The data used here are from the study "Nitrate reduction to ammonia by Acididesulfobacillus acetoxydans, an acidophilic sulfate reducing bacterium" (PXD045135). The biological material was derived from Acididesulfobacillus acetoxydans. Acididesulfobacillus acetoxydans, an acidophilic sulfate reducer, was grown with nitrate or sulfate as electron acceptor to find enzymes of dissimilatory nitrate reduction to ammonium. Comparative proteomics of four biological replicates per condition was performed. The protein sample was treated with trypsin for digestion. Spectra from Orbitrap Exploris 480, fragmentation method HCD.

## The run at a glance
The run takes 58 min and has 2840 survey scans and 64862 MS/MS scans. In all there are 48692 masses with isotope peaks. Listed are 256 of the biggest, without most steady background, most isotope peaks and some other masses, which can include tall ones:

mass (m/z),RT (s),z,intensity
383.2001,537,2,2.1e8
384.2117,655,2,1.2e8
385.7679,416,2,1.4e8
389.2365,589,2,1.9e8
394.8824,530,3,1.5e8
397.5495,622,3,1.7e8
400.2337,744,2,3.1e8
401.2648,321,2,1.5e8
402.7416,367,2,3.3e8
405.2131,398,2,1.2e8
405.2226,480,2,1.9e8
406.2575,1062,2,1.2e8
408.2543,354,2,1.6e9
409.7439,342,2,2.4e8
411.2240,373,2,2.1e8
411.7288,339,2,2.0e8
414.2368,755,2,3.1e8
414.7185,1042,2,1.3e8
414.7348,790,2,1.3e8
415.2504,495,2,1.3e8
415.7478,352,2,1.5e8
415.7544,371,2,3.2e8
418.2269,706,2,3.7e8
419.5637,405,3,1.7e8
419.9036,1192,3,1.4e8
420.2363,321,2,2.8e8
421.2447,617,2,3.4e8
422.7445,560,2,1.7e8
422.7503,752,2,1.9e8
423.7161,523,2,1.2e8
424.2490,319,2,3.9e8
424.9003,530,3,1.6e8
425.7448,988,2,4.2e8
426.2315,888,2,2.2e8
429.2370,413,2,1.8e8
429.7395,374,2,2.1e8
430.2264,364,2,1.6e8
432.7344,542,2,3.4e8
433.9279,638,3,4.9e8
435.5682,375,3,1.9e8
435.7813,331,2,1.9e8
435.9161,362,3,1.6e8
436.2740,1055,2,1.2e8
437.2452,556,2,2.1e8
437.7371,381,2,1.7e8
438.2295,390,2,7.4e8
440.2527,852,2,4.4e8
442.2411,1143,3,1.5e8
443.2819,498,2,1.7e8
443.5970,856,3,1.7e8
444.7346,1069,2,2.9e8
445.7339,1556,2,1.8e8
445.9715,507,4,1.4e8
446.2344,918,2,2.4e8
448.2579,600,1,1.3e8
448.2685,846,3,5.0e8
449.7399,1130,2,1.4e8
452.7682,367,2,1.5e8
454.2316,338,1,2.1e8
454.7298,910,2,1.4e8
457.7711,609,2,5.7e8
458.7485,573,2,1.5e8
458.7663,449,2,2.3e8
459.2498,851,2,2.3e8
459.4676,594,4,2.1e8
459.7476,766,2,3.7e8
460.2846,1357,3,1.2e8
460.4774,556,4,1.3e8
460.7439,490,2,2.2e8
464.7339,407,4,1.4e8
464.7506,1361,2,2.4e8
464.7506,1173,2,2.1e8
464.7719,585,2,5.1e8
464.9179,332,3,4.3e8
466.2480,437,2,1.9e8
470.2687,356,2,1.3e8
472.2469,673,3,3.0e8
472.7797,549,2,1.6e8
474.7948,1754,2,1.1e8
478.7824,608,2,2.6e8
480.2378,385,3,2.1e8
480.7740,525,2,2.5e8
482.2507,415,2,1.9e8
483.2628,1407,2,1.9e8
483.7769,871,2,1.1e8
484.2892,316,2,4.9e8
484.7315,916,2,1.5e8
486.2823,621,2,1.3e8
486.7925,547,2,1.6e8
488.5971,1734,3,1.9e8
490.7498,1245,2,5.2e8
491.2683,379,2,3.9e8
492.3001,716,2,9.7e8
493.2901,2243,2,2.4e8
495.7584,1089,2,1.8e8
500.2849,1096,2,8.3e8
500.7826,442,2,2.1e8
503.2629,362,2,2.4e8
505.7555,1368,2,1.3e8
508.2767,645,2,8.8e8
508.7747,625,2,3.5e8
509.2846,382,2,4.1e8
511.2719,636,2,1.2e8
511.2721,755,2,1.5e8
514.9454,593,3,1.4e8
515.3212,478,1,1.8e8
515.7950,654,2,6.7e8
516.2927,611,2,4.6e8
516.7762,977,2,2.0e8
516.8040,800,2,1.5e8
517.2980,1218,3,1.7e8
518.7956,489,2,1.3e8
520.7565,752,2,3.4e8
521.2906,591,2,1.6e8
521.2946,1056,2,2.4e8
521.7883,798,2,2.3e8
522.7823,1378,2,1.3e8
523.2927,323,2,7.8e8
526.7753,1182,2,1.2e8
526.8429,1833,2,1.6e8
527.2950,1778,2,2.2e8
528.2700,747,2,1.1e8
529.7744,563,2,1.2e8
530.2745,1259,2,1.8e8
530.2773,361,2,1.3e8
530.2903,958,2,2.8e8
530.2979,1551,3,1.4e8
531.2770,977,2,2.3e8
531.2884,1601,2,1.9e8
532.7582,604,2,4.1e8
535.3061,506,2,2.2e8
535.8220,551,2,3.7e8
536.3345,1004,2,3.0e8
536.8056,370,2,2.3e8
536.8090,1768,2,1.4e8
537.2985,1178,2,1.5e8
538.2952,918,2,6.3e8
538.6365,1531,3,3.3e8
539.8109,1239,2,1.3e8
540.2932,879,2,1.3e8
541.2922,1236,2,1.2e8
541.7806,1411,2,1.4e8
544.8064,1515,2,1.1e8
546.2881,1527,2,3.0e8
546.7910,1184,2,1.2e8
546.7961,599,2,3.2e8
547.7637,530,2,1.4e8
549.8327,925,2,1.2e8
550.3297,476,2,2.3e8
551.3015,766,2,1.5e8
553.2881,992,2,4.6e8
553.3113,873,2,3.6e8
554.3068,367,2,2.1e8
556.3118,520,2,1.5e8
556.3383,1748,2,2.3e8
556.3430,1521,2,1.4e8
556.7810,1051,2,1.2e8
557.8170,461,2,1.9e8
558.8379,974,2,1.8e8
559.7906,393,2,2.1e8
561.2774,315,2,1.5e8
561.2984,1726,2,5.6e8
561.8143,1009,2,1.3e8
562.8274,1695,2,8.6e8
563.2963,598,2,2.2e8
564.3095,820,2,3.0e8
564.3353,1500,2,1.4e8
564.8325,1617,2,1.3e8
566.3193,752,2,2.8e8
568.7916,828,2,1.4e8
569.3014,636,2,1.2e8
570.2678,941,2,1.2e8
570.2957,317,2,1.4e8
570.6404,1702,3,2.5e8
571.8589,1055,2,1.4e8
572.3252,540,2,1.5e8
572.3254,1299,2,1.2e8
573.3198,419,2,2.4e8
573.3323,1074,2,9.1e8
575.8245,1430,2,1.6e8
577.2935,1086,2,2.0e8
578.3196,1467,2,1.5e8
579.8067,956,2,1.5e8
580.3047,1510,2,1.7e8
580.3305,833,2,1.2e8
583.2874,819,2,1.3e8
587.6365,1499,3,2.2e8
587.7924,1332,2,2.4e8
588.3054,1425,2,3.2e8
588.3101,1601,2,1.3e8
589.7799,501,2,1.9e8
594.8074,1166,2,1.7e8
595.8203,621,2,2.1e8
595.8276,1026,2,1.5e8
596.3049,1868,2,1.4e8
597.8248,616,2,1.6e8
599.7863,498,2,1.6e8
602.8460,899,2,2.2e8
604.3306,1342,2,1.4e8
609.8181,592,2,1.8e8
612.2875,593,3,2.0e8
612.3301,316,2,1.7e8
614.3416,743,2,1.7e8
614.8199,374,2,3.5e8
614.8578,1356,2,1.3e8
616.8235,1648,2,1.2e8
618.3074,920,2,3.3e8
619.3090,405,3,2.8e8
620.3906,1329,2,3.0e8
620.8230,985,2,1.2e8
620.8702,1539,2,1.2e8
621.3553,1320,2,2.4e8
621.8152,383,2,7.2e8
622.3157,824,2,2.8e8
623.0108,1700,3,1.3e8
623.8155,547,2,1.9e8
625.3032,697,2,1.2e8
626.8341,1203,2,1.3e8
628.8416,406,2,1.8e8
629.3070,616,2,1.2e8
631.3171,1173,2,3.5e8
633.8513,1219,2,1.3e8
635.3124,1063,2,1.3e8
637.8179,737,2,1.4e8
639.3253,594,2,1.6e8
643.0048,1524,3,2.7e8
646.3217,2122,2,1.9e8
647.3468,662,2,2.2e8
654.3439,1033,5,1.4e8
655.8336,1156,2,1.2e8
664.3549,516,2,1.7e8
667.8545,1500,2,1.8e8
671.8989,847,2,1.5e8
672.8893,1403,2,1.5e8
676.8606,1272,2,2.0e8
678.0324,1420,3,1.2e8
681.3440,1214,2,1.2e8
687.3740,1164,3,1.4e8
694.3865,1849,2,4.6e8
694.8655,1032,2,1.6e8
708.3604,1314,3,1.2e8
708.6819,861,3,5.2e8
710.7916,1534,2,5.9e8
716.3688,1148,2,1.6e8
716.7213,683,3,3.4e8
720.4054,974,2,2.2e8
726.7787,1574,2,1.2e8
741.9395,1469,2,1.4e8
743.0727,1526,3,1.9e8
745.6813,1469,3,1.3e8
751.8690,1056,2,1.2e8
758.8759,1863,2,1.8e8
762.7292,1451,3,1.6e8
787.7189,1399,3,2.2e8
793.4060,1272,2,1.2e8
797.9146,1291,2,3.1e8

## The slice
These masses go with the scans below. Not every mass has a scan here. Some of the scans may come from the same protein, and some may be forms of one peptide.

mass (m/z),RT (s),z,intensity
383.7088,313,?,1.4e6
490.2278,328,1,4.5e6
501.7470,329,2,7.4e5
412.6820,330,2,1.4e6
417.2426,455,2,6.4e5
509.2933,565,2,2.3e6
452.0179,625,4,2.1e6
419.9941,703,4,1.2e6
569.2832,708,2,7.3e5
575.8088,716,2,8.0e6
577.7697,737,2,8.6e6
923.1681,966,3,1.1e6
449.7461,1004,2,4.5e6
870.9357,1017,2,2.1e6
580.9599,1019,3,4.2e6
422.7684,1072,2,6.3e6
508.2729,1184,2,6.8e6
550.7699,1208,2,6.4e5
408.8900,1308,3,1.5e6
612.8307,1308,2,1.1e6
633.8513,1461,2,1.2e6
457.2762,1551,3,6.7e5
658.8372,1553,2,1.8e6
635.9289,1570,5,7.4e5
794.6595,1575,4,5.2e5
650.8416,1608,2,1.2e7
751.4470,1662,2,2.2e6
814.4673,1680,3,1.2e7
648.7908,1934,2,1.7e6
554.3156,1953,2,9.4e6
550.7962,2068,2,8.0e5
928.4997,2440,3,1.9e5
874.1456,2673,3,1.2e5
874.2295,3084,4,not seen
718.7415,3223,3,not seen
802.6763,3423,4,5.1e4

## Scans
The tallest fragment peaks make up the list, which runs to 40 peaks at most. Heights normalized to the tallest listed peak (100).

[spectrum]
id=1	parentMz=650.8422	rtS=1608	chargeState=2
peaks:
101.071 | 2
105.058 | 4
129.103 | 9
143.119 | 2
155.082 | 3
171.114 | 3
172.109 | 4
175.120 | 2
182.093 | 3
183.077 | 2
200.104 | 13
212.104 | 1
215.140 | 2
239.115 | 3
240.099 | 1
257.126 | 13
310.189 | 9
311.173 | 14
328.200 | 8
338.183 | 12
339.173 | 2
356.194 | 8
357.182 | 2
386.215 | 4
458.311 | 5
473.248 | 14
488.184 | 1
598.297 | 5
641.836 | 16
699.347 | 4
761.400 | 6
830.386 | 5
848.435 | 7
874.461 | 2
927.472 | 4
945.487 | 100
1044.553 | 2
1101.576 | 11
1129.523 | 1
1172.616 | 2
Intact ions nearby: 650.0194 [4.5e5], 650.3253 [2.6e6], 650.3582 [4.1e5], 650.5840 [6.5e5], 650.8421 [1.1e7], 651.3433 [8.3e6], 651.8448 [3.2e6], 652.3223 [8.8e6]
Proposed sequence: QAGVPSGMDLLGR
Match confidence: 0.99
Source protein: Histidine--tRNA ligase (hisS, A0A8S0WYW9)
Annotation: y(9)+ (945.487), precursor-H2O++ (641.836), y(9)++ (473.248), b(3)+ (257.126), b(2)+ (200.104), b(4)-H2O+ (338.183), y(11)+ (1101.576), y(3)-NH3+ (328.200), b(4)+ (356.194), y(8)+ (848.435), y(7)+ (761.400), y(4)+ (458.311), a(2)+ (172.109), y(9)-H2O+ (927.472), b(3)-H2O+ (239.115), b(2)-H2O+ (182.093), a(1)+ (101.071), y(12)+ (1172.616), b(2)-NH3+ (183.077), y(10)+ (1044.553), y(1)+ (175.120), internal-PSGMD (488.184), b(3)-NH3+ (240.099)
Looks chimeric with: GLADLMTPDGPGR/2 at m/z 650.33, with b(2)+ (171.114), b(4)+ (357.182), y(4)+ (386.215), y(6)+ (598.297), y(7)+ (699.347), y(8)+ (830.386)

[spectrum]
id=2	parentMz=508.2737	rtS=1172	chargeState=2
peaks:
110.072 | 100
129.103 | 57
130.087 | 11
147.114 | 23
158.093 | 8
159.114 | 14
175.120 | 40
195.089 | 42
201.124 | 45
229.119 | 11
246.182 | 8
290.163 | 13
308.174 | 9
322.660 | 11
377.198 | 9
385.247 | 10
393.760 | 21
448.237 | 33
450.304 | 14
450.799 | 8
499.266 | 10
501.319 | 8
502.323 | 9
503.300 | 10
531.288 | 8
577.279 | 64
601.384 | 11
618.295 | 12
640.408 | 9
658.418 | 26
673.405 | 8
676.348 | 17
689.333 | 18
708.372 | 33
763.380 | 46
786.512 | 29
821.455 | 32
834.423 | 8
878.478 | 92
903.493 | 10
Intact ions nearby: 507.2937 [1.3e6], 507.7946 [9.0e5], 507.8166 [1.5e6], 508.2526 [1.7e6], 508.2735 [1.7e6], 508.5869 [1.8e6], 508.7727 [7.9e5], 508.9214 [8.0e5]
Proposed sequence: HGLGFTLDR
Match confidence: 0.99
Source protein: ATPase involved in chromosome partitioning (DEACI_0310, A0A8S0W5B9)
Annotation: imm H (110.072), y(8)+ (878.478), b(2)+ (195.089), y(1)+ (175.120), y(6)+ (708.372), y(7)+ (821.455), b(3)-H2O+ (290.163), precursor-H2O++ (499.266), b(3)+ (308.174), y(1)-NH3+ (158.093)
Looks chimeric with: M[Oxidation]KDLNAASVEAAMR/3 at m/z 508.25, with y(3)+ (377.198), y(4)+ (448.237), y(5)+ (577.279), b(5)+ (618.295), y(6)+ (676.348), b(6)+ (689.333), y(7)+ (763.380), y(8)+ (834.423)

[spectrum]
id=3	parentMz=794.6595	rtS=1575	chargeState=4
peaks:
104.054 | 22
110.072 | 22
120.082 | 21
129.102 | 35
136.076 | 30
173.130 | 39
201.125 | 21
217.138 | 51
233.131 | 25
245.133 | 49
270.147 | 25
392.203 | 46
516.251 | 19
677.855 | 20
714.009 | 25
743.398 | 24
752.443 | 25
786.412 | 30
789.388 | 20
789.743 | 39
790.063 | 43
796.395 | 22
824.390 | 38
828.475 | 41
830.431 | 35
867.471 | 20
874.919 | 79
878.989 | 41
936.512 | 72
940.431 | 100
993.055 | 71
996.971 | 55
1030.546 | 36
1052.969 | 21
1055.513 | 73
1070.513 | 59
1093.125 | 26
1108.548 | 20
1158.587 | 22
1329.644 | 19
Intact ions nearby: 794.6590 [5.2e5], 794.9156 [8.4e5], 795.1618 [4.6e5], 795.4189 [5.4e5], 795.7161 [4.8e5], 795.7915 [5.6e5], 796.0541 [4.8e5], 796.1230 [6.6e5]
Proposed sequence: ETILVNHSAPFIDHPSTQSGTLSGNIFHR
Match confidence: 0.60
Competing matches: other - 0.40
Source protein: Transcriptional regulator (DEACI_1937, A0A8S0WNG9), if the peptide is right
Annotation: y(7)+ (830.431), y(6)+ (743.398), imm H (110.072), imm F (120.082), b(21)-NH3++ (1108.548)

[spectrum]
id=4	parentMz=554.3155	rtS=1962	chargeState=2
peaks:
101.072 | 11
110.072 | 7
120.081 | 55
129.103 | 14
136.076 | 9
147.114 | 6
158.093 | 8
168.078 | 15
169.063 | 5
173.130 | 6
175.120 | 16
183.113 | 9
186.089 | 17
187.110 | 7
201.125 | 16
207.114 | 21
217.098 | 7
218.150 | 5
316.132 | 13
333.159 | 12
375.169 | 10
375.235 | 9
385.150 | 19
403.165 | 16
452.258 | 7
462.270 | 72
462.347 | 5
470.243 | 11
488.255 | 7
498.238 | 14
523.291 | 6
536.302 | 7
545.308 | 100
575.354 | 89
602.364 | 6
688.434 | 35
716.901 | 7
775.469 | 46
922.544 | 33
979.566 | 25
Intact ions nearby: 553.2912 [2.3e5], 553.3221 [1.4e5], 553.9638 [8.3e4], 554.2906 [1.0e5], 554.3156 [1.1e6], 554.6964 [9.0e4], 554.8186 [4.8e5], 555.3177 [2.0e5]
Proposed sequence: QGFSLLSSLR
Match confidence: 0.99
Source protein: Histidine--tRNA ligase (hisS, A0A8S0WYW9)
Annotation: precursor-H2O++ (545.308), y(5)+ (575.354), y(4)+ (462.270), imm F (120.081), y(7)+ (775.469), y(6)+ (688.434), y(8)+ (922.544), y(9)+ (979.566), b(2)+ (186.089), internal-SL (201.125), y(1)+ (175.120), b(4)-NH3+ (403.165), b(2)-H2O+ (168.078), b(3)-NH3+ (316.132), b(3)+ (333.159), a(1)+ (101.072), internal-SL-H2O (183.113), y(3)+ (375.235), a(2)+ (158.093), internal-SL-CO (173.130), b(2)-NH3+ (169.063)

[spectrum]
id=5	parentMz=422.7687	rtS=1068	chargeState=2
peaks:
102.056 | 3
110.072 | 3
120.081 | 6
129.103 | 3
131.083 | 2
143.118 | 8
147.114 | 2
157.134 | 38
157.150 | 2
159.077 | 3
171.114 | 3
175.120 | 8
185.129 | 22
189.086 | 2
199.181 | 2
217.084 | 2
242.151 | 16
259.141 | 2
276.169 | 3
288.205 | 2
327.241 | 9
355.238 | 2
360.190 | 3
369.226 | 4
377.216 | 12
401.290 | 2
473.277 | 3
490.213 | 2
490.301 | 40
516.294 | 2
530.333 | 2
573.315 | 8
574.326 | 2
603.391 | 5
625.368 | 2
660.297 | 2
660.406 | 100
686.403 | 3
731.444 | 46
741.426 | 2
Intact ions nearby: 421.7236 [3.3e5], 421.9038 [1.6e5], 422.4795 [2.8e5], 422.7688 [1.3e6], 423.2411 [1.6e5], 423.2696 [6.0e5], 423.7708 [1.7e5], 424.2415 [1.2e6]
Proposed sequence: LAGILTTR
Match confidence: 0.99
Source protein: Transcriptional regulator (DEACI_1937, A0A8S0WNG9)
Annotation: y(6)+ (660.406), y(7)+ (731.444), y(4)+ (490.301), a(2)+ (157.134), b(2)+ (185.129), b(3)+ (242.151), y(3)+ (377.216), a(4)+ (327.241), internal-GI-CO (143.118), y(1)+ (175.120), y(5)+ (603.391), internal-GI (171.114), y(4)-NH3+ (473.277), y(2)+ (276.169), y(3)-NH3+ (360.190), b(4)+ (355.238), y(2)-NH3+ (259.141)

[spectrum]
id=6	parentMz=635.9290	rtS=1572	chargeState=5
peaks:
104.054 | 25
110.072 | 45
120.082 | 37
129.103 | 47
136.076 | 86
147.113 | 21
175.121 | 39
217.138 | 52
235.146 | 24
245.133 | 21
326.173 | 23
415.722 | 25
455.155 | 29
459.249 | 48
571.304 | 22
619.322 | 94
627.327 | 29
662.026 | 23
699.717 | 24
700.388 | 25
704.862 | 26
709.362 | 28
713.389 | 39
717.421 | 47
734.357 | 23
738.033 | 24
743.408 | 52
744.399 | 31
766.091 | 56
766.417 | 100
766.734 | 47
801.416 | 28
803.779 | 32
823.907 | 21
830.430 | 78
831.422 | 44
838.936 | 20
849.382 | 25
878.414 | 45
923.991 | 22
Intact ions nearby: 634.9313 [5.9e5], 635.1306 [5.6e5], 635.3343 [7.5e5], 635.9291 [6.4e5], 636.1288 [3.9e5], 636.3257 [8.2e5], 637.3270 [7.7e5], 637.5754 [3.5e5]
Proposed sequence: ETILVNHSAPFIDHPSTQSGTLSGNIFHR
Match confidence: 0.60
Competing matches: other - 0.40
Source protein: Transcriptional regulator (DEACI_1937, A0A8S0WNG9), if the peptide is right
Annotation: y(7)+ (830.430), y(6)+ (743.408), y(3)+ (459.249), imm H (110.072), y(1)+ (175.121), imm F (120.082), y(15)++ (801.416), y(13)++ (709.362), y(7)++ (415.722), b(3)-H2O+ (326.173)

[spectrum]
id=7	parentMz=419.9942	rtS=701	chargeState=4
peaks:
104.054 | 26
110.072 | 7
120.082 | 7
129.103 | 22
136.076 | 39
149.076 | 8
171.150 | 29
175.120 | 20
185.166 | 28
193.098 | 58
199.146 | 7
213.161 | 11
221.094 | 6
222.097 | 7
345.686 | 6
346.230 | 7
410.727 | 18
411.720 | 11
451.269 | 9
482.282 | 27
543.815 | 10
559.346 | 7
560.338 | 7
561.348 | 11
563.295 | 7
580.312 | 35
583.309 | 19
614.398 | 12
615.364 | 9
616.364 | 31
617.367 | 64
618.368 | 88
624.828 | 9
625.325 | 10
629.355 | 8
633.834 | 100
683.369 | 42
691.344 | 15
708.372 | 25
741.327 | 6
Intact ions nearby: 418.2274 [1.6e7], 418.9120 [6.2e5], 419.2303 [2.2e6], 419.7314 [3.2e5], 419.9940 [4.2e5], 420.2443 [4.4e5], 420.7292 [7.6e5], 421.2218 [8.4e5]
Proposed sequence: VVIVTSDHTRPLPSR
Match confidence: 0.90
Source protein: Transcriptional regulator (DEACI_1937, A0A8S0WNG9)
Annotation: y(11)++ (633.834), y(12)++ (683.369), a(2)+ (171.150), y(8)++ (482.282), y(1)+ (175.120), y(10)++ (583.309), y(11)-NH3++ (625.325), y(11)-H2O++ (624.828), b(2)+ (199.146), imm H (110.072)

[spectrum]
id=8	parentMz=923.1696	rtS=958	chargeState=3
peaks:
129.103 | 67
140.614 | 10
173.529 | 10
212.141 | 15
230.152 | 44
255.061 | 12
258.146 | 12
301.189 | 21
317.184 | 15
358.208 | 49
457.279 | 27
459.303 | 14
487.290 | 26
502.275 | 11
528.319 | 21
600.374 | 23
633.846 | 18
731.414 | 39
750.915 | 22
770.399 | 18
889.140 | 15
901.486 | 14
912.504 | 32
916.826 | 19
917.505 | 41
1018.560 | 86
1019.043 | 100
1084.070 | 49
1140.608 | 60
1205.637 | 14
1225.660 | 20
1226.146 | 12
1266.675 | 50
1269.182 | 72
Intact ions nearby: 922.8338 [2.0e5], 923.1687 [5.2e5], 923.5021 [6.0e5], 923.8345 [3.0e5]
Proposed sequence: unidentified
Seems to contain ions of: TKSGIIMPDTAKEKPQEGEVVAVGPGK/3 at m/z 922.83, with b(2)+ (230.152), y(3)+ (301.189), b(3)+ (317.184), y(4)+ (358.208), y(5)+ (457.279), b(5)+ (487.290), b(6)+ (600.374), b(7)+ (731.414), y(13)+ (1266.675)

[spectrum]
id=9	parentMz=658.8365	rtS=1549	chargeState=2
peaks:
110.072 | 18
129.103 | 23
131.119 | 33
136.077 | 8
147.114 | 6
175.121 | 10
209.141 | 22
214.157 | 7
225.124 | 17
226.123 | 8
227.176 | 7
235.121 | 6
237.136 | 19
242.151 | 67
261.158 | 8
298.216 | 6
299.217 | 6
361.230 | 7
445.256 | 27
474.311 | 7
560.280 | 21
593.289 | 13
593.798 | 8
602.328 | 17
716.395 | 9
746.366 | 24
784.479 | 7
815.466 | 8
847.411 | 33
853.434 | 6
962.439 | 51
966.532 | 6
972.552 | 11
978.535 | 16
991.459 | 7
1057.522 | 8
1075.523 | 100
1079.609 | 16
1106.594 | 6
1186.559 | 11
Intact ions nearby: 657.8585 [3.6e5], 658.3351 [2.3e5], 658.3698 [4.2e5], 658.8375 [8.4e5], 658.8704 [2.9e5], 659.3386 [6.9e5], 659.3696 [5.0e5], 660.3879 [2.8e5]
Proposed sequence: LQLDTWDGNVR
Match confidence: 0.99
Source protein: Acetyltransferase, ribosomal protein N-acetylase (DEACI_1310, A0A8S0XC02)
Annotation: y(9)+ (1075.523), b(2)+ (242.151), y(8)+ (962.439), y(7)+ (847.411), y(4)+ (445.256), y(6)+ (746.366), y(5)+ (560.280), b(2)-NH3+ (225.124), y(10)-H2O++ (593.289), y(10)-NH3+ (1186.559), y(1)+ (175.121), y(9)-H2O+ (1057.522), a(2)+ (214.157)

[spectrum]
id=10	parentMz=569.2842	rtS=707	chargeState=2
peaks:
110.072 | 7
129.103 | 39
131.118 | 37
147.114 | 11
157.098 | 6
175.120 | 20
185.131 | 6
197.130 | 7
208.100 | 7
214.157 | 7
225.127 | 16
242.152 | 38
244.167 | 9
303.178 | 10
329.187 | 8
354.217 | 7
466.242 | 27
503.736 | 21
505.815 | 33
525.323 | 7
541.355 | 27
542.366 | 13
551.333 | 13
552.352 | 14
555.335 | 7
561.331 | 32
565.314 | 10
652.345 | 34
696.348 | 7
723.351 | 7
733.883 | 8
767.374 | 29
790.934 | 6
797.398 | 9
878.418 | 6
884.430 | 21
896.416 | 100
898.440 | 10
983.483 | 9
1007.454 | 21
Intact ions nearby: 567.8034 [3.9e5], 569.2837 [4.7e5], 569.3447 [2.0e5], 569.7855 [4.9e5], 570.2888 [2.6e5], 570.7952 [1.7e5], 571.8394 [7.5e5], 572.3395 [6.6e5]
Proposed sequence: LQEDSVYAGR
Match confidence: 0.99
Source protein: CoB--CoM heterodisulfide reductase subunit B 1 (DEACI_0471, A0A8S0WE42)
Annotation: y(8)+ (896.416), b(2)+ (242.152), y(6)+ (652.345), y(7)+ (767.374), y(4)+ (466.242), y(9)-H2O++ (503.736), y(9)-NH3+ (1007.454), y(1)+ (175.120), b(2)-NH3+ (225.127), y(3)+ (303.178), y(5)+ (565.314), a(2)+ (214.157)

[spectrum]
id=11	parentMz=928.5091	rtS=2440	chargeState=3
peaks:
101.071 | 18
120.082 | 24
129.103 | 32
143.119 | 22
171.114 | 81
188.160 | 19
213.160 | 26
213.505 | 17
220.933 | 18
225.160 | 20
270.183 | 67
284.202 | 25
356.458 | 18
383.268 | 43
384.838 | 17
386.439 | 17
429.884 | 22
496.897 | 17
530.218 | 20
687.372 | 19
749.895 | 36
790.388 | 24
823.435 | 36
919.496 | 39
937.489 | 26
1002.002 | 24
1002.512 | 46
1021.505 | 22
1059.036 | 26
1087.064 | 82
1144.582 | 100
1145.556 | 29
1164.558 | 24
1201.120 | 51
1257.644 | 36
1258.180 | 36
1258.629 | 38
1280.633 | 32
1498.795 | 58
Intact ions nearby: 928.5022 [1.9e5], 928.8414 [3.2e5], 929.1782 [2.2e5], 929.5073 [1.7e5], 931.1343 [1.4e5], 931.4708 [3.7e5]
Proposed sequence: VAVLIDGLEDIFPDAKTDVAQQNALK
Match confidence: 0.90
Source protein: ATPase involved in chromosome partitioning (DEACI_0310, A0A8S0W5B9)
Annotation: y(21)++ (1144.582), y(20)++ (1087.064), b(2)+ (171.114), b(3)+ (270.183), y(14)+ (1498.795), y(22)++ (1201.120), y(18)++ 13C (1002.512), b(4)+ (383.268), y(14)++ (749.895), y(23)++ (1257.644), y(15)++ (823.435), y(1)-H2O+ (129.103), y(17)++ (937.489), internal-VL (213.160), imm F (120.082), y(18)++ (1002.002), a(2)+ (143.119), imm Q (101.071)

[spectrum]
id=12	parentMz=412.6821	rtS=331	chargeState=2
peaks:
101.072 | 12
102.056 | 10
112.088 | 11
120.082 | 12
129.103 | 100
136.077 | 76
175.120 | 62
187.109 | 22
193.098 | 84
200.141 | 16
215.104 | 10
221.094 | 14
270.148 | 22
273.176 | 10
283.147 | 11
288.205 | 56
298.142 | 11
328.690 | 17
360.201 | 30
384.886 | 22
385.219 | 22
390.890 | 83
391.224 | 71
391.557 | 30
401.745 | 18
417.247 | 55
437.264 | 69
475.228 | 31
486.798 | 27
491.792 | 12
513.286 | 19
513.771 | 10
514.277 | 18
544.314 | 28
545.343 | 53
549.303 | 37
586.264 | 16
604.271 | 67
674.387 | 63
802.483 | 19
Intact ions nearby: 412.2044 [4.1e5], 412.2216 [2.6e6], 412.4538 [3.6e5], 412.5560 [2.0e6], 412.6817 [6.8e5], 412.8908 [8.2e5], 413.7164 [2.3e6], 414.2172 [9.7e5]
Proposed sequence: GYEDGQR
Match confidence: 0.95
Source protein: ATPase involved in chromosome partitioning (DEACI_0310, A0A8S0W5B9)
Annotation: a(2)+ (193.098), imm Y (136.077), y(5)+ (604.271), y(1)+ (175.120), y(4)+ (475.228), y(3)+ (360.201), y(5)-H2O+ (586.264), b(2)+ (221.094), imm Q (101.072), imm R-NH3 (112.088), imm E (102.056)
Looks chimeric with: M[Oxidation]DVAKEKELR/3 at m/z 412.22, with y(2)+ (288.205), y(3)+ (417.247), y(4)+ (545.343), y(5)+ (674.387), y(6)+ (802.483)

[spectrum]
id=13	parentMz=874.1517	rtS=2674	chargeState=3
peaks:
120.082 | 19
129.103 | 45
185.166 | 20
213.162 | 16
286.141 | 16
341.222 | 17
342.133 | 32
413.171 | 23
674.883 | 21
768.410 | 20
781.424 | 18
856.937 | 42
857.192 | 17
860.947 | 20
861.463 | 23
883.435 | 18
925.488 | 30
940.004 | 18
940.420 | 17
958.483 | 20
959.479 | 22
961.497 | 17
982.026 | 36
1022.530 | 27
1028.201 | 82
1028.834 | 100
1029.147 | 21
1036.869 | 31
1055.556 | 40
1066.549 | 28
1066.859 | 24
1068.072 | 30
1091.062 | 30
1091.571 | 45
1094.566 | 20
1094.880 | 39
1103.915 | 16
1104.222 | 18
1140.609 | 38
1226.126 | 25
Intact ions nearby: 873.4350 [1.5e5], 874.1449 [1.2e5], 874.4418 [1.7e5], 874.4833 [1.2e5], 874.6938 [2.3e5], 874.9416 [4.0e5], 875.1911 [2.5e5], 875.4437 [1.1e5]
Proposed sequence: VLQVAFLEESGVPTESVFRPLFR
Match confidence: 0.90
Source protein: ATPase involved in chromosome partitioning (DEACI_0310, A0A8S0W5B9)
Annotation: y(19)++ 13C (1091.571), y(18)++ (1055.556), y(20)++ (1140.609), y(17)++ (982.026), y(16)++ (925.488), y(19)++ (1091.062), y(11)++ (674.883), y(15)++ (860.947), a(2)+ (185.166), imm F (120.082), b(3)+ (341.222), b(2)+ (213.162)

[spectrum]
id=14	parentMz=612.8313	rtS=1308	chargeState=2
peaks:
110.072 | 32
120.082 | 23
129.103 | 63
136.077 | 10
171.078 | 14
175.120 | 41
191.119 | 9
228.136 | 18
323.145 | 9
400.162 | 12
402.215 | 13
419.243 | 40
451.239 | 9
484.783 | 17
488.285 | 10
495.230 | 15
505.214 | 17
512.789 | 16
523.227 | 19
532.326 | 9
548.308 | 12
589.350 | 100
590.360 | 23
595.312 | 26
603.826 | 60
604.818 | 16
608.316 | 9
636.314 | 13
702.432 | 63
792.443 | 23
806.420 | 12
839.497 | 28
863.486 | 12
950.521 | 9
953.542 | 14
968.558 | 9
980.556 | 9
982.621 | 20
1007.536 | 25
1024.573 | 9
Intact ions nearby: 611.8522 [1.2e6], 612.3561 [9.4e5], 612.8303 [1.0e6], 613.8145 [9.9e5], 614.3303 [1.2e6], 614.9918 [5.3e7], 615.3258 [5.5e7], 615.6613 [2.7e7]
Proposed sequence: EAANHLGLPFR
Match confidence: 0.99
Source protein: Cobalamin biosynthesis protein CbiG (DEACI_2576, A0A8S0Y3B3)
Annotation: y(5)+ (589.350), y(6)+ (702.432), precursor-H2O++ (603.826), y(1)+ (175.120), y(3)+ (419.243), imm H (110.072), y(7)+ (839.497), y(9)-NH3+ (1007.536), imm F (120.082), b(5)+ (523.227), b(5)-H2O+ (505.214), y(9)++ (512.789), a(5)+ (495.230), y(8)+ (953.542), b(6)+ (636.314), y(3)-NH3+ (402.215), b(8)+ (806.420), y(10)++ (548.308), y(4)+ (532.326), a(6)+ (608.316), y(9)+ (1024.573)

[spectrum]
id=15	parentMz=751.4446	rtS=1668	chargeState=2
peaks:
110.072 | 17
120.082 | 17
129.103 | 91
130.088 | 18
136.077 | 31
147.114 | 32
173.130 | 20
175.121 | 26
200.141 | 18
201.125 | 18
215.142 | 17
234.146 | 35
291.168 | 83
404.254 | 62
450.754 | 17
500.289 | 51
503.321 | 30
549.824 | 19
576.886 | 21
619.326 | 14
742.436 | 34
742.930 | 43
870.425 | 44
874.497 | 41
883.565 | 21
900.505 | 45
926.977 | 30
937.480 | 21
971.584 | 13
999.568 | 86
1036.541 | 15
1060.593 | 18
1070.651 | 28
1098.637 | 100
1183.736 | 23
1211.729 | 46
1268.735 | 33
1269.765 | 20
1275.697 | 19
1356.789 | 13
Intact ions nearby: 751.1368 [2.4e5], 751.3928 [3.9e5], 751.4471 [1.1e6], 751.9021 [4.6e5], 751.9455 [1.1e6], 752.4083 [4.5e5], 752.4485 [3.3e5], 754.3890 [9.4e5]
Proposed sequence: YADRIPLAVVIGSK
Match confidence: 0.99
Source protein: ATPase involved in chromosome partitioning (DEACI_0310, A0A8S0W5B9)
Annotation: b(10)+ (1098.637), y(1)-H2O+ (129.103), b(9)+ (999.568), y(3)+ (291.168), y(4)+ (404.254), b(9)++ (500.289), b(11)+ (1211.729), b(8)+ (900.505), precursor-NH3++ (742.930), y(2)+ (234.146), precursor-H2O++ (742.436), b(12)+ (1268.735), y(1)+ (147.114), imm Y (136.077), y(5)+ (503.321), a(11)+ (1183.736), y(9)+ (883.565), y(11)++ (576.886), b(10)++ (549.824), y(1)-NH3+ (130.088), b(8)++ (450.754), b(5)+ (619.326)

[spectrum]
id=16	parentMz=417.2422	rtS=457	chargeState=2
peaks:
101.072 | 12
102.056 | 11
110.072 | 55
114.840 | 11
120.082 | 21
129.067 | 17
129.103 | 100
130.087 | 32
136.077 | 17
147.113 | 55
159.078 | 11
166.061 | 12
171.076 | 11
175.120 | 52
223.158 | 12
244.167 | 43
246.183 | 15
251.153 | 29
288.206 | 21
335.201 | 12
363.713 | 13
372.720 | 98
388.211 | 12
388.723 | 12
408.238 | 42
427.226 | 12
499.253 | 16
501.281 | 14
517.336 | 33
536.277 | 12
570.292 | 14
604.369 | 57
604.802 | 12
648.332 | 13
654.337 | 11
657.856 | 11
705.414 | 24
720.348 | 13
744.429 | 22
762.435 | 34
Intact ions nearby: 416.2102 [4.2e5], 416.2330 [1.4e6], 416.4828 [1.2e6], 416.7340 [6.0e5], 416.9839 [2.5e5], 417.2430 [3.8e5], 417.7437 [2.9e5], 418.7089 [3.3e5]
Proposed sequence: AGTSSLAVK
Match confidence: 0.99
Source protein: Cobalamin biosynthesis protein CbiG (DEACI_2576, A0A8S0Y3B3)
Annotation: y(1)-H2O+ (129.103), y(8)-H2O++ (372.720), y(6)+ (604.369), y(1)+ (147.113), precursor-H2O++ (408.238), y(8)+ (762.435), y(5)+ (517.336), y(1)-NH3+ (130.087), y(7)+ (705.414), y(8)-H2O+ (744.429), b(2)+ (129.067), b(6)-H2O+ (499.253), y(2)+ (246.183), b(7)-H2O+ (570.292), a(2)+ (101.072), internal-GT (159.078)

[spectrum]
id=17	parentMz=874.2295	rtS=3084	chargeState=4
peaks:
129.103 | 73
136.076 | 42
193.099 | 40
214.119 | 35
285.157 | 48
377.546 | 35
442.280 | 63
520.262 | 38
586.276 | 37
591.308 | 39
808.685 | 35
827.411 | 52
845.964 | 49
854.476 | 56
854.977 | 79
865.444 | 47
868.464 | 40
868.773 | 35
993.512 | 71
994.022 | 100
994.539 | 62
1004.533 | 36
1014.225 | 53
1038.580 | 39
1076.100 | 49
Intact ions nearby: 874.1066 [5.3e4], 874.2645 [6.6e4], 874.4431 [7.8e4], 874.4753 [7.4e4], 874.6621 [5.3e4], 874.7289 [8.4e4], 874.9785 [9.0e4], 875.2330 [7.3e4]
Proposed sequence: no reliable match

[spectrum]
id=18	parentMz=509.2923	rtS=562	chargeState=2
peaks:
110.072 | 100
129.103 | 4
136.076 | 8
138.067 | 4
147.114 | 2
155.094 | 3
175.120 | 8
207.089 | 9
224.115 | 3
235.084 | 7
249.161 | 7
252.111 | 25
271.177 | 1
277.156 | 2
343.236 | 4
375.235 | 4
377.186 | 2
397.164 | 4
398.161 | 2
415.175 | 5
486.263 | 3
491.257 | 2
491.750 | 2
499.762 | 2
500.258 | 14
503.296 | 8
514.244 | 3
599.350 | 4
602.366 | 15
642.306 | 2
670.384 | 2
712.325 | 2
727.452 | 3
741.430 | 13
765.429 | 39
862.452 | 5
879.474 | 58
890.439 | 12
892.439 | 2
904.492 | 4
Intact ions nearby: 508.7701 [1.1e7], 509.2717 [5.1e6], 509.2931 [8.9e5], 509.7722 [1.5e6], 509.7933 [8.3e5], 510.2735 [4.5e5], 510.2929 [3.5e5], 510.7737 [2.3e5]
Proposed sequence: LYAQAQPVK
Match confidence: 0.90
Source protein: Histidine--tRNA ligase (hisS, A0A8S0WYW9)
Annotation: y(7)+ (741.430), imm Y (136.076), a(2)+ (249.161), y(1)-H2O+ (129.103), y(3)+ (343.236), y(8)+ (904.492), y(6)+ (670.384), b(2)+ (277.156), y(1)+ (147.114)
Looks chimeric with: HNYVQSIR/2 at m/z 508.77, with y(1)+ (175.120), b(2)+ (252.111), y(3)+ (375.235), b(3)+ (415.175), y(4)+ (503.296), b(4)+ (514.244), y(5)+ (602.366), b(5)+ (642.306), y(6)+ (765.429), y(7)+ (879.474)

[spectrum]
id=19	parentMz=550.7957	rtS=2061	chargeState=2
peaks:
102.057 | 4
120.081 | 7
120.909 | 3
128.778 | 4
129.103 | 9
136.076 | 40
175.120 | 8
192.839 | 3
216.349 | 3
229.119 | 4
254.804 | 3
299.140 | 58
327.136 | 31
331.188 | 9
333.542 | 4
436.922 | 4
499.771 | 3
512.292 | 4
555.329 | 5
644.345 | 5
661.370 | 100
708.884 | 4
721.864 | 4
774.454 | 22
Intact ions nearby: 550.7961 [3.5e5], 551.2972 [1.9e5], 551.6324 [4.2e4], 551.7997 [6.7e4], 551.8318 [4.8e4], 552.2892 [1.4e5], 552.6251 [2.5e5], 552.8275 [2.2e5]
Proposed sequence: YYIPEIFR
Match confidence: 0.90
Source protein: ATPase involved in chromosome partitioning (DEACI_0310, A0A8S0W5B9)
Annotation: y(5)+ (661.370), a(2)+ (299.140), imm Y (136.076), b(2)+ (327.136), y(6)+ (774.454), y(5)++ (331.188), y(1)+ (175.120), imm F (120.081), y(5)-NH3+ (644.345), imm E (102.057)

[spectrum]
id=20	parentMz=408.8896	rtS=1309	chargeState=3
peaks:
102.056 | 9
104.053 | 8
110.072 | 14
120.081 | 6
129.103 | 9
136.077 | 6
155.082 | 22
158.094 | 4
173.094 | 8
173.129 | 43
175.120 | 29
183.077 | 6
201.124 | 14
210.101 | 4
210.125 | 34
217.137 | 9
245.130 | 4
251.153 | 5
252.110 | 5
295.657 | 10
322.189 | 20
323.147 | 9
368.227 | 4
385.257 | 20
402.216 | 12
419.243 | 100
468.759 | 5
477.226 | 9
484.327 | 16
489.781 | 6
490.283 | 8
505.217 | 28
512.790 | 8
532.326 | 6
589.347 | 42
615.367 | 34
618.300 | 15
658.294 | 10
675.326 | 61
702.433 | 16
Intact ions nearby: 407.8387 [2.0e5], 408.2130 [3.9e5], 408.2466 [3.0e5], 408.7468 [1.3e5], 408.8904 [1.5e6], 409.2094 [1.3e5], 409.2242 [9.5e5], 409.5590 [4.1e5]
The same neutral mass as scan 14, in a different charge state and at about the same time. The peaks in common include that scan's y(1)+, y(3)+, y(4)+, y(5)+, y(6)+ and y(9)++.
Proposed sequence: EAANHLGLPFR
Match confidence: 0.99
Source protein: Cobalamin biosynthesis protein CbiG (DEACI_2576, A0A8S0Y3B3)
Annotation: y(3)+ (419.243), b(7)-H2O+ (675.326), y(5)+ (589.347), y(3)++ (210.125), y(1)+ (175.120), b(5)-H2O+ (505.217), y(2)+ (322.189), y(6)+ (702.433), b(6)-H2O+ (618.300), imm H (110.072), y(3)-NH3+ (402.216), internal-PF-CO (217.137), a(1)+ (102.056), internal-ANH (323.147), y(9)++ (512.790), a(2)+ (173.094), y(4)+ (532.326), b(2)-H2O+ (183.077), imm F (120.081), y(8)-NH3++ (468.759), internal-NH (252.110), internal-HL (251.153), y(1)-NH3+ (158.094), internal-PF (245.130)

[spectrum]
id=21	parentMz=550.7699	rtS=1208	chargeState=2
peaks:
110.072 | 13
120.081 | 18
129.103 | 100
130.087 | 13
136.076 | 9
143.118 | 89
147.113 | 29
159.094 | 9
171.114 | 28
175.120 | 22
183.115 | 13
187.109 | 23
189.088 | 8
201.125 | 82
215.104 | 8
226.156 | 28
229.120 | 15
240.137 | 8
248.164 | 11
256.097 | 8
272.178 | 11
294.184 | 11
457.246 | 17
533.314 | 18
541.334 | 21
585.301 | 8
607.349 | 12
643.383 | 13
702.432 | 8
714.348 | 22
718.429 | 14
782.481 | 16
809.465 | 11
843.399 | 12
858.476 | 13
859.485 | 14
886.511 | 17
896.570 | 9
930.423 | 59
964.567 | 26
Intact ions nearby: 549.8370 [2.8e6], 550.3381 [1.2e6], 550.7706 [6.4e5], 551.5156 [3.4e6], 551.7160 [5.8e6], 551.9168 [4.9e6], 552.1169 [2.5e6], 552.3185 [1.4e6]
Proposed sequence: GLSEEQYFK
Match confidence: 0.99
Source protein: GrpB/Dephospho-CoA kinase (DEACI_0815, A0A8S0XCR9)
Annotation: y(1)-H2O+ (129.103), a(2)+ (143.118), y(7)+ (930.423), y(1)+ (147.113), b(2)+ (171.114), y(5)+ (714.348), imm F (120.081), y(3)+ (457.246), y(1)-NH3+ (130.087), y(6)+ (843.399), y(2)+ (294.184), imm Y (136.076), b(3)-H2O+ (240.137), y(4)+ (585.301)

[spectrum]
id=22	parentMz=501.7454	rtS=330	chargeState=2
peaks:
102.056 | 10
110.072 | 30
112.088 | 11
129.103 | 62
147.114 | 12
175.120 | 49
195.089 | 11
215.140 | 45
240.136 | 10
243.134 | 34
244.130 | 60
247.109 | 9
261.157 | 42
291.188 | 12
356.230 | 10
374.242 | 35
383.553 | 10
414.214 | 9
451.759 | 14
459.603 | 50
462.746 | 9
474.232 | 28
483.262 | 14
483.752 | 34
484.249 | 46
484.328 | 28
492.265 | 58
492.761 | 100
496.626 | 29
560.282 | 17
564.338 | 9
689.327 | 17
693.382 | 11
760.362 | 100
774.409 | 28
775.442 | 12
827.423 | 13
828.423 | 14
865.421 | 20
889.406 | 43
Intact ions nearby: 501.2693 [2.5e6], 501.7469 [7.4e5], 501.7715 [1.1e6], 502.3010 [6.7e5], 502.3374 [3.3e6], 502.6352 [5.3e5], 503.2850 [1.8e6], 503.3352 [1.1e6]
Proposed sequence: IEAEEQQR
Match confidence: 0.90
Source protein: GrpB/Dephospho-CoA kinase (DEACI_0815, A0A8S0XCR9)
Annotation: y(6)+ (760.362), y(1)+ (175.120), a(2)+ (215.140), y(7)+ (889.406), b(2)+ (243.134), y(4)+ (560.282), y(5)+ (689.327), imm R-NH3 (112.088), imm E (102.056), y(3)-NH3+ (414.214)

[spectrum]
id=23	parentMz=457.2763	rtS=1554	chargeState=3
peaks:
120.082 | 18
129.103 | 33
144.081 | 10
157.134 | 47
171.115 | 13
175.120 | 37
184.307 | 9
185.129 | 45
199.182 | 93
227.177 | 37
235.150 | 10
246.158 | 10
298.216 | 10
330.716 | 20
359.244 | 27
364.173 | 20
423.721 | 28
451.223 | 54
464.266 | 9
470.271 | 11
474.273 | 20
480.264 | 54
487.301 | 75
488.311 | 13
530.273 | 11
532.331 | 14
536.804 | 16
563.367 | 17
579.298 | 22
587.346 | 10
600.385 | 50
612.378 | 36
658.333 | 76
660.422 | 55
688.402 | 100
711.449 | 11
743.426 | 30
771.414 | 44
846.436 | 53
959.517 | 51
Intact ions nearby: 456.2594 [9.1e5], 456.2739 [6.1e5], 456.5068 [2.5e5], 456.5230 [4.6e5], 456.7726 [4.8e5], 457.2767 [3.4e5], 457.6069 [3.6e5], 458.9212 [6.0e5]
Proposed sequence: LALILGDEELKR
Match confidence: 0.90
Source protein: Histidine--tRNA ligase (hisS, A0A8S0WYW9)
Annotation: y(8)++ (480.264), y(7)+ (846.436), y(8)+ (959.517), a(2)+ (157.134), b(2)+ (185.129), y(1)+ (175.120), y(7)++ (423.721), y(9)++ (536.804), b(3)+ (298.216)

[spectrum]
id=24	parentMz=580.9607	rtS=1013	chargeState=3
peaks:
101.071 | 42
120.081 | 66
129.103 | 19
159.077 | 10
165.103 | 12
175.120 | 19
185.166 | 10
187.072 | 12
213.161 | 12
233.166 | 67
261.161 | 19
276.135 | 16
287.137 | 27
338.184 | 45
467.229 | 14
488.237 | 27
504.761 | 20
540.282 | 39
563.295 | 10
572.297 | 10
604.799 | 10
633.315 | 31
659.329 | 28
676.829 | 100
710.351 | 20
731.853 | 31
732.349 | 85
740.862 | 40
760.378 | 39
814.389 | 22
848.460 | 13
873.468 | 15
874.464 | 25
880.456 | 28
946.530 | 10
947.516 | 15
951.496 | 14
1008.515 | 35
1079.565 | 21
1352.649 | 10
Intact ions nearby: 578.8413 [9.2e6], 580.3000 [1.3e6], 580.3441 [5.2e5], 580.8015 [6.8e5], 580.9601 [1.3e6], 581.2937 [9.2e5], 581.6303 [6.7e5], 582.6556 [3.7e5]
Proposed sequence: IFQSGEAGAGLKDEYR
Match confidence: 0.99
Source protein: Acetyltransferase, ribosomal protein N-acetylase (DEACI_1310, A0A8S0XC02)
Annotation: y(13)++ (676.829), y(14)-NH3++ (732.349), a(2)+ (233.166), imm F (120.081), y(2)+ (338.184), imm Q (101.071), y(14)++ (740.862), y(10)++ (540.282), y(9)+ (1008.515), y(12)++ (633.315), y(14)-H2O++ (731.853), y(7)+ (880.456), y(15)++ (814.389), y(10)+ (1079.565), y(5)+ (710.351), y(9)++ (504.761), b(2)+ (261.161), y(1)+ (175.120), internal-FQ (276.135), y(3)+ (467.229), y(8)+ (951.496), internal-GE (187.072), y(13)+ (1352.649), y(11)++ (604.799), internal-GE-CO (159.077)

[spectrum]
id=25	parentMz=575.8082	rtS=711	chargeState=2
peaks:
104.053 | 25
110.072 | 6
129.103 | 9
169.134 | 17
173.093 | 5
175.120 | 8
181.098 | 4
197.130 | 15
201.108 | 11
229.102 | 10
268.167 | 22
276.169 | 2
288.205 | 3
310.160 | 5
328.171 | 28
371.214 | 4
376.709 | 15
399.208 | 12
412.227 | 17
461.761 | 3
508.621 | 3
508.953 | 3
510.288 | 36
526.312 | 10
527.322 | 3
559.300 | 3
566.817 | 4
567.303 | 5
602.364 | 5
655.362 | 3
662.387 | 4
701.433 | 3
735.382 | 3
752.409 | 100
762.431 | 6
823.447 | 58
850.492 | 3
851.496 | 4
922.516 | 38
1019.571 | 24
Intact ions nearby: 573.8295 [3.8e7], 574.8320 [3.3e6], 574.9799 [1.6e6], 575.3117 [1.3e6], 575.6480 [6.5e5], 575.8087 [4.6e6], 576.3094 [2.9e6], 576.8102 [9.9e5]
Proposed sequence: MPVAPEHLTR
Match confidence: 0.99
Source protein: ATPase involved in chromosome partitioning (DEACI_0310, A0A8S0W5B9)
Annotation: y(6)+ (752.409), y(7)+ (823.447), y(8)+ (922.516), y(9)++ (510.288), b(3)+ (328.171), imm M (104.053), y(9)+ (1019.571), internal-PVA (268.167), y(7)++ (412.227), internal-PV-CO (169.134), y(6)++ (376.709), internal-PV (197.130), b(4)+ (399.208), a(2)+ (201.108), y(4)+ (526.312), b(2)+ (229.102), y(1)+ (175.120), imm H (110.072), b(3)-H2O+ (310.160), a(4)+ (371.214), y(5)+ (655.362), y(6)-NH3+ (735.382), y(8)++ (461.761), y(2)+ (276.169)

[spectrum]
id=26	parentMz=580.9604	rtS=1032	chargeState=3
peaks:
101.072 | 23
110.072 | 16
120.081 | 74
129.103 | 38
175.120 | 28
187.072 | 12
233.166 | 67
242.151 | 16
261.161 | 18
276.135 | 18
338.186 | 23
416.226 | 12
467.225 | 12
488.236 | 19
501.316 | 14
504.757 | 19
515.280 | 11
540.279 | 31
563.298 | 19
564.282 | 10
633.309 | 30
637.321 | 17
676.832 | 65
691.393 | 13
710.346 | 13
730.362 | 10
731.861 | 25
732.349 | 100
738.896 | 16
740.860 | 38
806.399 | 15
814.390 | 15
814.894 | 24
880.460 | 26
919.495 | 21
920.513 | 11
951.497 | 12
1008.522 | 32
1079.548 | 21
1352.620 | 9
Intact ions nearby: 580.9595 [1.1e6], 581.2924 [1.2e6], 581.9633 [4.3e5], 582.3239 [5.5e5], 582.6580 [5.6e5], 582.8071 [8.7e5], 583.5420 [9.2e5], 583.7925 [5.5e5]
Same precursor as scan 24 and at about the same time. Shared peaks include scan 24's y(9)++, y(10)+, y(10)++, y(12)++, y(13)+, y(13)++, y(14)++ and y(15)++.
Proposed sequence: IFQSGEAGAGLKDEYR
Match confidence: 0.99
Source protein: Acetyltransferase, ribosomal protein N-acetylase (DEACI_1310, A0A8S0XC02)
Annotation: y(14)-NH3++ (732.349), imm F (120.081), a(2)+ (233.166), y(13)++ (676.832), y(14)++ (740.860), y(9)+ (1008.522), y(10)++ (540.279), y(12)++ (633.309), y(1)+ (175.120), y(7)+ (880.460), y(14)-H2O++ (731.861), y(15)++ 13C (814.894), y(2)+ (338.186), imm Q (101.072), y(10)+ (1079.548), y(9)++ (504.757), b(2)+ (261.161), internal-FQ (276.135), internal-AGL (242.151), y(6)-NH3+ (806.399), y(15)++ (814.390), y(5)+ (710.346), y(3)+ (467.225), internal-GE (187.072), y(8)+ (951.497), y(13)+ (1352.620)

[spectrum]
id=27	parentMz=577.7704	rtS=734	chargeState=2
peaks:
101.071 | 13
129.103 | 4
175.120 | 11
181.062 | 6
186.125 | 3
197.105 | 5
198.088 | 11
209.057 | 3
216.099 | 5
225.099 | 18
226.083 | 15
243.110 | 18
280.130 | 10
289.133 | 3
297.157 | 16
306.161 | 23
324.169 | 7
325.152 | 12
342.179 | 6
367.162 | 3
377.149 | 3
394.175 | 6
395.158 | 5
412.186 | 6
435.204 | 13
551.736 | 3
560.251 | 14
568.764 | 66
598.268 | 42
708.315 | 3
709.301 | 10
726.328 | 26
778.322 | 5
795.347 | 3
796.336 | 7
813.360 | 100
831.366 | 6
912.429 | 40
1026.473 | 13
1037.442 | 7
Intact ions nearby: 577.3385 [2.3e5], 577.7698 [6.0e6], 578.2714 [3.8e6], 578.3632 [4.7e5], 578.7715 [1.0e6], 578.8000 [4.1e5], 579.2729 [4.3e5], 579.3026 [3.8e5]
Proposed sequence: QNVSQYEMR
Match confidence: 0.99
Source protein: ATPase involved in chromosome partitioning (DEACI_0310, A0A8S0W5B9)
Annotation: y(6)+ (813.360), precursor-H2O++ (568.764), y(4)+ (598.268), y(7)+ (912.429), y(5)+ (726.328), y(2)+ (306.161), b(2)-H2O+ (225.099), b(2)+ (243.110), b(2)-NH3+ (226.083), y(8)+ (1026.473), a(1)+ (101.071), y(3)+ (435.204), b(3)-NH3+ (325.152), y(1)+ (175.120), internal-SQ-H2O (198.088), y(5)-NH3+ (709.301), y(6)-NH3+ (796.336), b(3)-H2O+ (324.169), b(7)-H2O+ (831.366), b(4)-NH3+ (412.186), b(3)+ (342.179), internal-SQ (216.099), y(6)-H2O+ (795.347), y(5)-H2O+ (708.315), y(2)-NH3+ (289.133)

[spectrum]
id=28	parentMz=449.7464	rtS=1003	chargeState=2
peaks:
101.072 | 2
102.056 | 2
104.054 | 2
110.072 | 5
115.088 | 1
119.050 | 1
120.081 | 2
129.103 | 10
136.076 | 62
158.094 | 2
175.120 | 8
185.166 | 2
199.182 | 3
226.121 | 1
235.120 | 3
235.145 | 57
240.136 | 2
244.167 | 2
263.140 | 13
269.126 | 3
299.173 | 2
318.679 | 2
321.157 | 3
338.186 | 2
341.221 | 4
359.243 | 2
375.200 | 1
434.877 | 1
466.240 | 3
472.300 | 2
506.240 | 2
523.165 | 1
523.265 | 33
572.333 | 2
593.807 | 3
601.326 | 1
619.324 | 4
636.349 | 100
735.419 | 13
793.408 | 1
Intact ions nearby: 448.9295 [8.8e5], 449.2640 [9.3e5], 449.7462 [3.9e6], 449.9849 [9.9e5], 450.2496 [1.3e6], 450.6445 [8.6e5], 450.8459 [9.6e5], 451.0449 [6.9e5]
Proposed sequence: YVLGQYR
Match confidence: 0.99
Source protein: Acetyltransferase, ribosomal protein N-acetylase (DEACI_1310, A0A8S0XC02)
Annotation: y(5)+ (636.349), imm Y (136.076), a(2)+ (235.145), y(4)+ (523.265), b(2)+ (263.140), y(6)+ (735.419), y(1)+ (175.120), y(5)-NH3+ (619.324), y(2)-NH3+ (321.157), y(3)+ (466.240), y(4)-NH3+ (506.240), internal-LGQ (299.173), y(2)+ (338.186), y(5)++ (318.679), imm Q (101.072), y(1)-NH3+ (158.094)

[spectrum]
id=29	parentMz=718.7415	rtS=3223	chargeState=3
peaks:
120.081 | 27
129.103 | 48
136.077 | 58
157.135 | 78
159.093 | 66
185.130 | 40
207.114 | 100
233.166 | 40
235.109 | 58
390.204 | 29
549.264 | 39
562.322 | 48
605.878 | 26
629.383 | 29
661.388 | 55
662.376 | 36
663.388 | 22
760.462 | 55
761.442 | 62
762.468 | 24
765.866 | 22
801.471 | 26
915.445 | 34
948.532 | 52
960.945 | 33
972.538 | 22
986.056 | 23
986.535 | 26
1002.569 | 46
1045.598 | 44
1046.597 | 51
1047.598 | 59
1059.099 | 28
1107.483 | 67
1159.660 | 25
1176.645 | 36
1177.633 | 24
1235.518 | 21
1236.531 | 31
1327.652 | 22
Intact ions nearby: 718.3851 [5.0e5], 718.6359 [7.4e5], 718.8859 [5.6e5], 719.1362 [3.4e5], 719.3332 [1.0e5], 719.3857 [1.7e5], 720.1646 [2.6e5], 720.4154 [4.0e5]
Proposed sequence: no confident match

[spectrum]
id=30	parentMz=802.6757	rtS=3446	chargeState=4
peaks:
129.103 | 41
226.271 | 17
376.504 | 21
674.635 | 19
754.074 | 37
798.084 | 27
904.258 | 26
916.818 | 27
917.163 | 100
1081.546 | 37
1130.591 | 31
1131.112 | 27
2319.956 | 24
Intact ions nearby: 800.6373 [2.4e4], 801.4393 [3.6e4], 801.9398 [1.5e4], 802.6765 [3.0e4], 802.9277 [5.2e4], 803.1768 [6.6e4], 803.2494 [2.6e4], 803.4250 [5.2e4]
Proposed sequence: no peptide assigned

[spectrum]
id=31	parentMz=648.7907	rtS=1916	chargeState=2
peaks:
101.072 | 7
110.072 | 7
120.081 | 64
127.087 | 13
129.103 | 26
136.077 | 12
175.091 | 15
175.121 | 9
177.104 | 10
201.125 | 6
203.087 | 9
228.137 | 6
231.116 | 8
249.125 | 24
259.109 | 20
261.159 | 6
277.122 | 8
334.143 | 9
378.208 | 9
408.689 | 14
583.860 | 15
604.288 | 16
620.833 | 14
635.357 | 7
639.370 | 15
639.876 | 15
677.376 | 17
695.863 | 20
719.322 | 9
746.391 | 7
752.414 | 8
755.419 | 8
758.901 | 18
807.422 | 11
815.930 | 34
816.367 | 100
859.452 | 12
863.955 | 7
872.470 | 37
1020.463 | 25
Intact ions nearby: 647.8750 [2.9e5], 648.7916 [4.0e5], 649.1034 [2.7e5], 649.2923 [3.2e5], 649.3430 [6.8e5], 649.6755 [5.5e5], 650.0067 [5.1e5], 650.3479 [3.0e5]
Proposed sequence: EFGFPDEWNR
Match confidence: 0.99
Source protein: ATPase involved in chromosome partitioning (DEACI_0310, A0A8S0W5B9)
Annotation: y(6)+ (816.367), imm F (120.081), y(8)+ (1020.463), a(2)+ (249.125), b(2)-H2O+ (259.109), y(4)+ (604.288), y(6)++ (408.689), b(3)+ (334.143), y(1)+ (175.121), y(5)+ (719.322), b(2)+ (277.122)

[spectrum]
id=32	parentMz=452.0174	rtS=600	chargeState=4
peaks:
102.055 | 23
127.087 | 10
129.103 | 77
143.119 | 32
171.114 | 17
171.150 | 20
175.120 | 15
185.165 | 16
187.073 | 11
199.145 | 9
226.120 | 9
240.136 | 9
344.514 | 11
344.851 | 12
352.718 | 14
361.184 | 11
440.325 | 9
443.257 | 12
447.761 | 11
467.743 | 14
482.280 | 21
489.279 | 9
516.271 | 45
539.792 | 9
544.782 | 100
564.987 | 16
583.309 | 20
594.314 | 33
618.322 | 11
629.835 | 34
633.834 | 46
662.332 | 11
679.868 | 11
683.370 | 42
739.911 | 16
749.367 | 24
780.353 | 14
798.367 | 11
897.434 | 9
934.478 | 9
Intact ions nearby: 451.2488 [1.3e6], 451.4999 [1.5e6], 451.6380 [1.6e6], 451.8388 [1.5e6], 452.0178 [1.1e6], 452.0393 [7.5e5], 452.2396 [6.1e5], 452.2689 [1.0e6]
Against scan 7, this peptide measures about 128.09 Da heavier. Shared peaks include that scan's y(1)+, y(8)++, y(10)++, y(11)++ and y(12)++.
Proposed sequence: KVVIVTSDHTRPLPSR
Match confidence: 0.90
Source protein: Transcriptional regulator (DEACI_1937, A0A8S0WNG9)
Annotation: y(11)++ (633.834), y(12)++ (683.370), y(8)++ (482.280), y(10)++ (583.309), y(13)++ (739.911), y(1)+ (175.120), precursor-NH3++++ (447.761), y(9)++ (539.792), b(4)+ (440.325)
Looks chimeric with: EKPQEGEVVAVGPGKMEKGER/5 at m/z 451.64, with y(3)+ (361.184), y(4)+ (489.279), y(5)+ (618.322), y(6)+ (749.367), b(7)+ (798.367), b(8)+ (897.434), y(8)+ (934.478)

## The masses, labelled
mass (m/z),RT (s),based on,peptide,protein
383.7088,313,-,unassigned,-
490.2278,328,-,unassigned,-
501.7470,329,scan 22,IEAEEQQR,GrpB/Dephospho-CoA kinase (A0A8S0XCR9)
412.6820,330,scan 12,GYEDGQR,ATPase involved in chromosome partitioning (A0A8S0W5B9)
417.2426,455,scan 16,AGTSSLAVK,Cobalamin biosynthesis protein CbiG (A0A8S0Y3B3)
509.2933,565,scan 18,LYAQAQPVK,hisS
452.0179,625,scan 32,KVVIVTSDHTRPLPSR,Transcriptional regulator (A0A8S0WNG9)
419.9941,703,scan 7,VVIVTSDHTRPLPSR,Transcriptional regulator (A0A8S0WNG9)
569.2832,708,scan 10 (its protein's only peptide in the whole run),LQEDSVYAGR,CoB--CoM heterodisulfide reductase subunit B 1 (A0A8S0WE42) (rests on one peptide)
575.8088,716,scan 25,MPVAPEHLTR,ATPase involved in chromosome partitioning (A0A8S0W5B9)
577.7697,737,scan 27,QNVSQYEMR,ATPase involved in chromosome partitioning (A0A8S0W5B9)
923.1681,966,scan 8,unassigned,-
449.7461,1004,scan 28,YVLGQYR,"Acetyltransferase, ribosomal protein N-acetylase (A0A8S0XC02)"
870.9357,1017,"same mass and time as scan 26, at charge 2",IFQSGEAGAGLKDEYR,"Acetyltransferase, ribosomal protein N-acetylase (A0A8S0XC02)"
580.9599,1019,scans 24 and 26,IFQSGEAGAGLKDEYR,"Acetyltransferase, ribosomal protein N-acetylase (A0A8S0XC02)"
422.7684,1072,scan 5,LAGILTTR,Transcriptional regulator (A0A8S0WNG9)
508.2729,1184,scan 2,HGLGFTLDR,ATPase involved in chromosome partitioning (A0A8S0W5B9)
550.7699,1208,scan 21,GLSEEQYFK,GrpB/Dephospho-CoA kinase (A0A8S0XCR9)
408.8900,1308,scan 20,EAANHLGLPFR,Cobalamin biosynthesis protein CbiG (A0A8S0Y3B3)
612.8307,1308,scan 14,EAANHLGLPFR,Cobalamin biosynthesis protein CbiG (A0A8S0Y3B3)
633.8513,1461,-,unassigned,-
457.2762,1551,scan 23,LALILGDEELKR,hisS
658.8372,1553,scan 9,LQLDTWDGNVR,"Acetyltransferase, ribosomal protein N-acetylase (A0A8S0XC02)"
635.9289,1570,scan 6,ETILVNHSAPFIDHPSTQSGTLSGNIFHR (uncertain),"Transcriptional regulator (A0A8S0WNG9), if the peptide is right"
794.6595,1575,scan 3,ETILVNHSAPFIDHPSTQSGTLSGNIFHR (uncertain),"Transcriptional regulator (A0A8S0WNG9), if the peptide is right"
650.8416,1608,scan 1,QAGVPSGMDLLGR,hisS
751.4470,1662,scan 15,YADRIPLAVVIGSK,ATPase involved in chromosome partitioning (A0A8S0W5B9)
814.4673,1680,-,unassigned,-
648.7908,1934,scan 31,EFGFPDEWNR,ATPase involved in chromosome partitioning (A0A8S0W5B9)
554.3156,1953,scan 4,QGFSLLSSLR,hisS
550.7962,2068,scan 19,YYIPEIFR,ATPase involved in chromosome partitioning (A0A8S0W5B9)
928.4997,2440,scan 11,VAVLIDGLEDIFPDAKTDVAQQNALK,ATPase involved in chromosome partitioning (A0A8S0W5B9)
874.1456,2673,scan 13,VLQVAFLEESGVPTESVFRPLFR,ATPase involved in chromosome partitioning (A0A8S0W5B9)
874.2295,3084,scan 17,unassigned,-
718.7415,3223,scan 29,unassigned,-
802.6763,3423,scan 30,unassigned,-

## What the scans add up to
- Scans 1, 4, 18 and 23: 4 peptides of Histidine--tRNA ligase (hisS, A0A8S0WYW9). These scans cover residues 95-103, 341-363 and 379-390 of its 425 residues.
- Scans 2, 11, 12, 13, 15, 19, 25, 27 and 31: 9 peptides of ATPase involved in chromosome partitioning (DEACI_0310, A0A8S0W5B9). These scans cover residues 82-104, 243-252, 470-483, 549-558, 617-642, 676-684, 828-834 and 866-882 of its 896 residues.
- Scans 5, 7 and 32: 3 peptides of Transcriptional regulator (DEACI_1937, A0A8S0WNG9). These scans cover residues 21-28 and 62-77 of its 424 residues. Scans 3 and 6 may belong here too.
- Scans 9, 24, 26 and 28: 3 peptides of Acetyltransferase, ribosomal protein N-acetylase (DEACI_1310, A0A8S0XC02). These scans cover residues 52-67, 130-140 and 161-167 of its 197 residues.
- Scans 14, 16 and 20: 2 peptides of Cobalamin biosynthesis protein CbiG (DEACI_2576, A0A8S0Y3B3). These scans cover residues 330-338 and 354-364 of its 440 residues.
- Scans 21 and 22: 2 peptides of GrpB/Dephospho-CoA kinase (DEACI_0815, A0A8S0XCR9). These scans cover residues 14-21 and 71-79 of its 116 residues.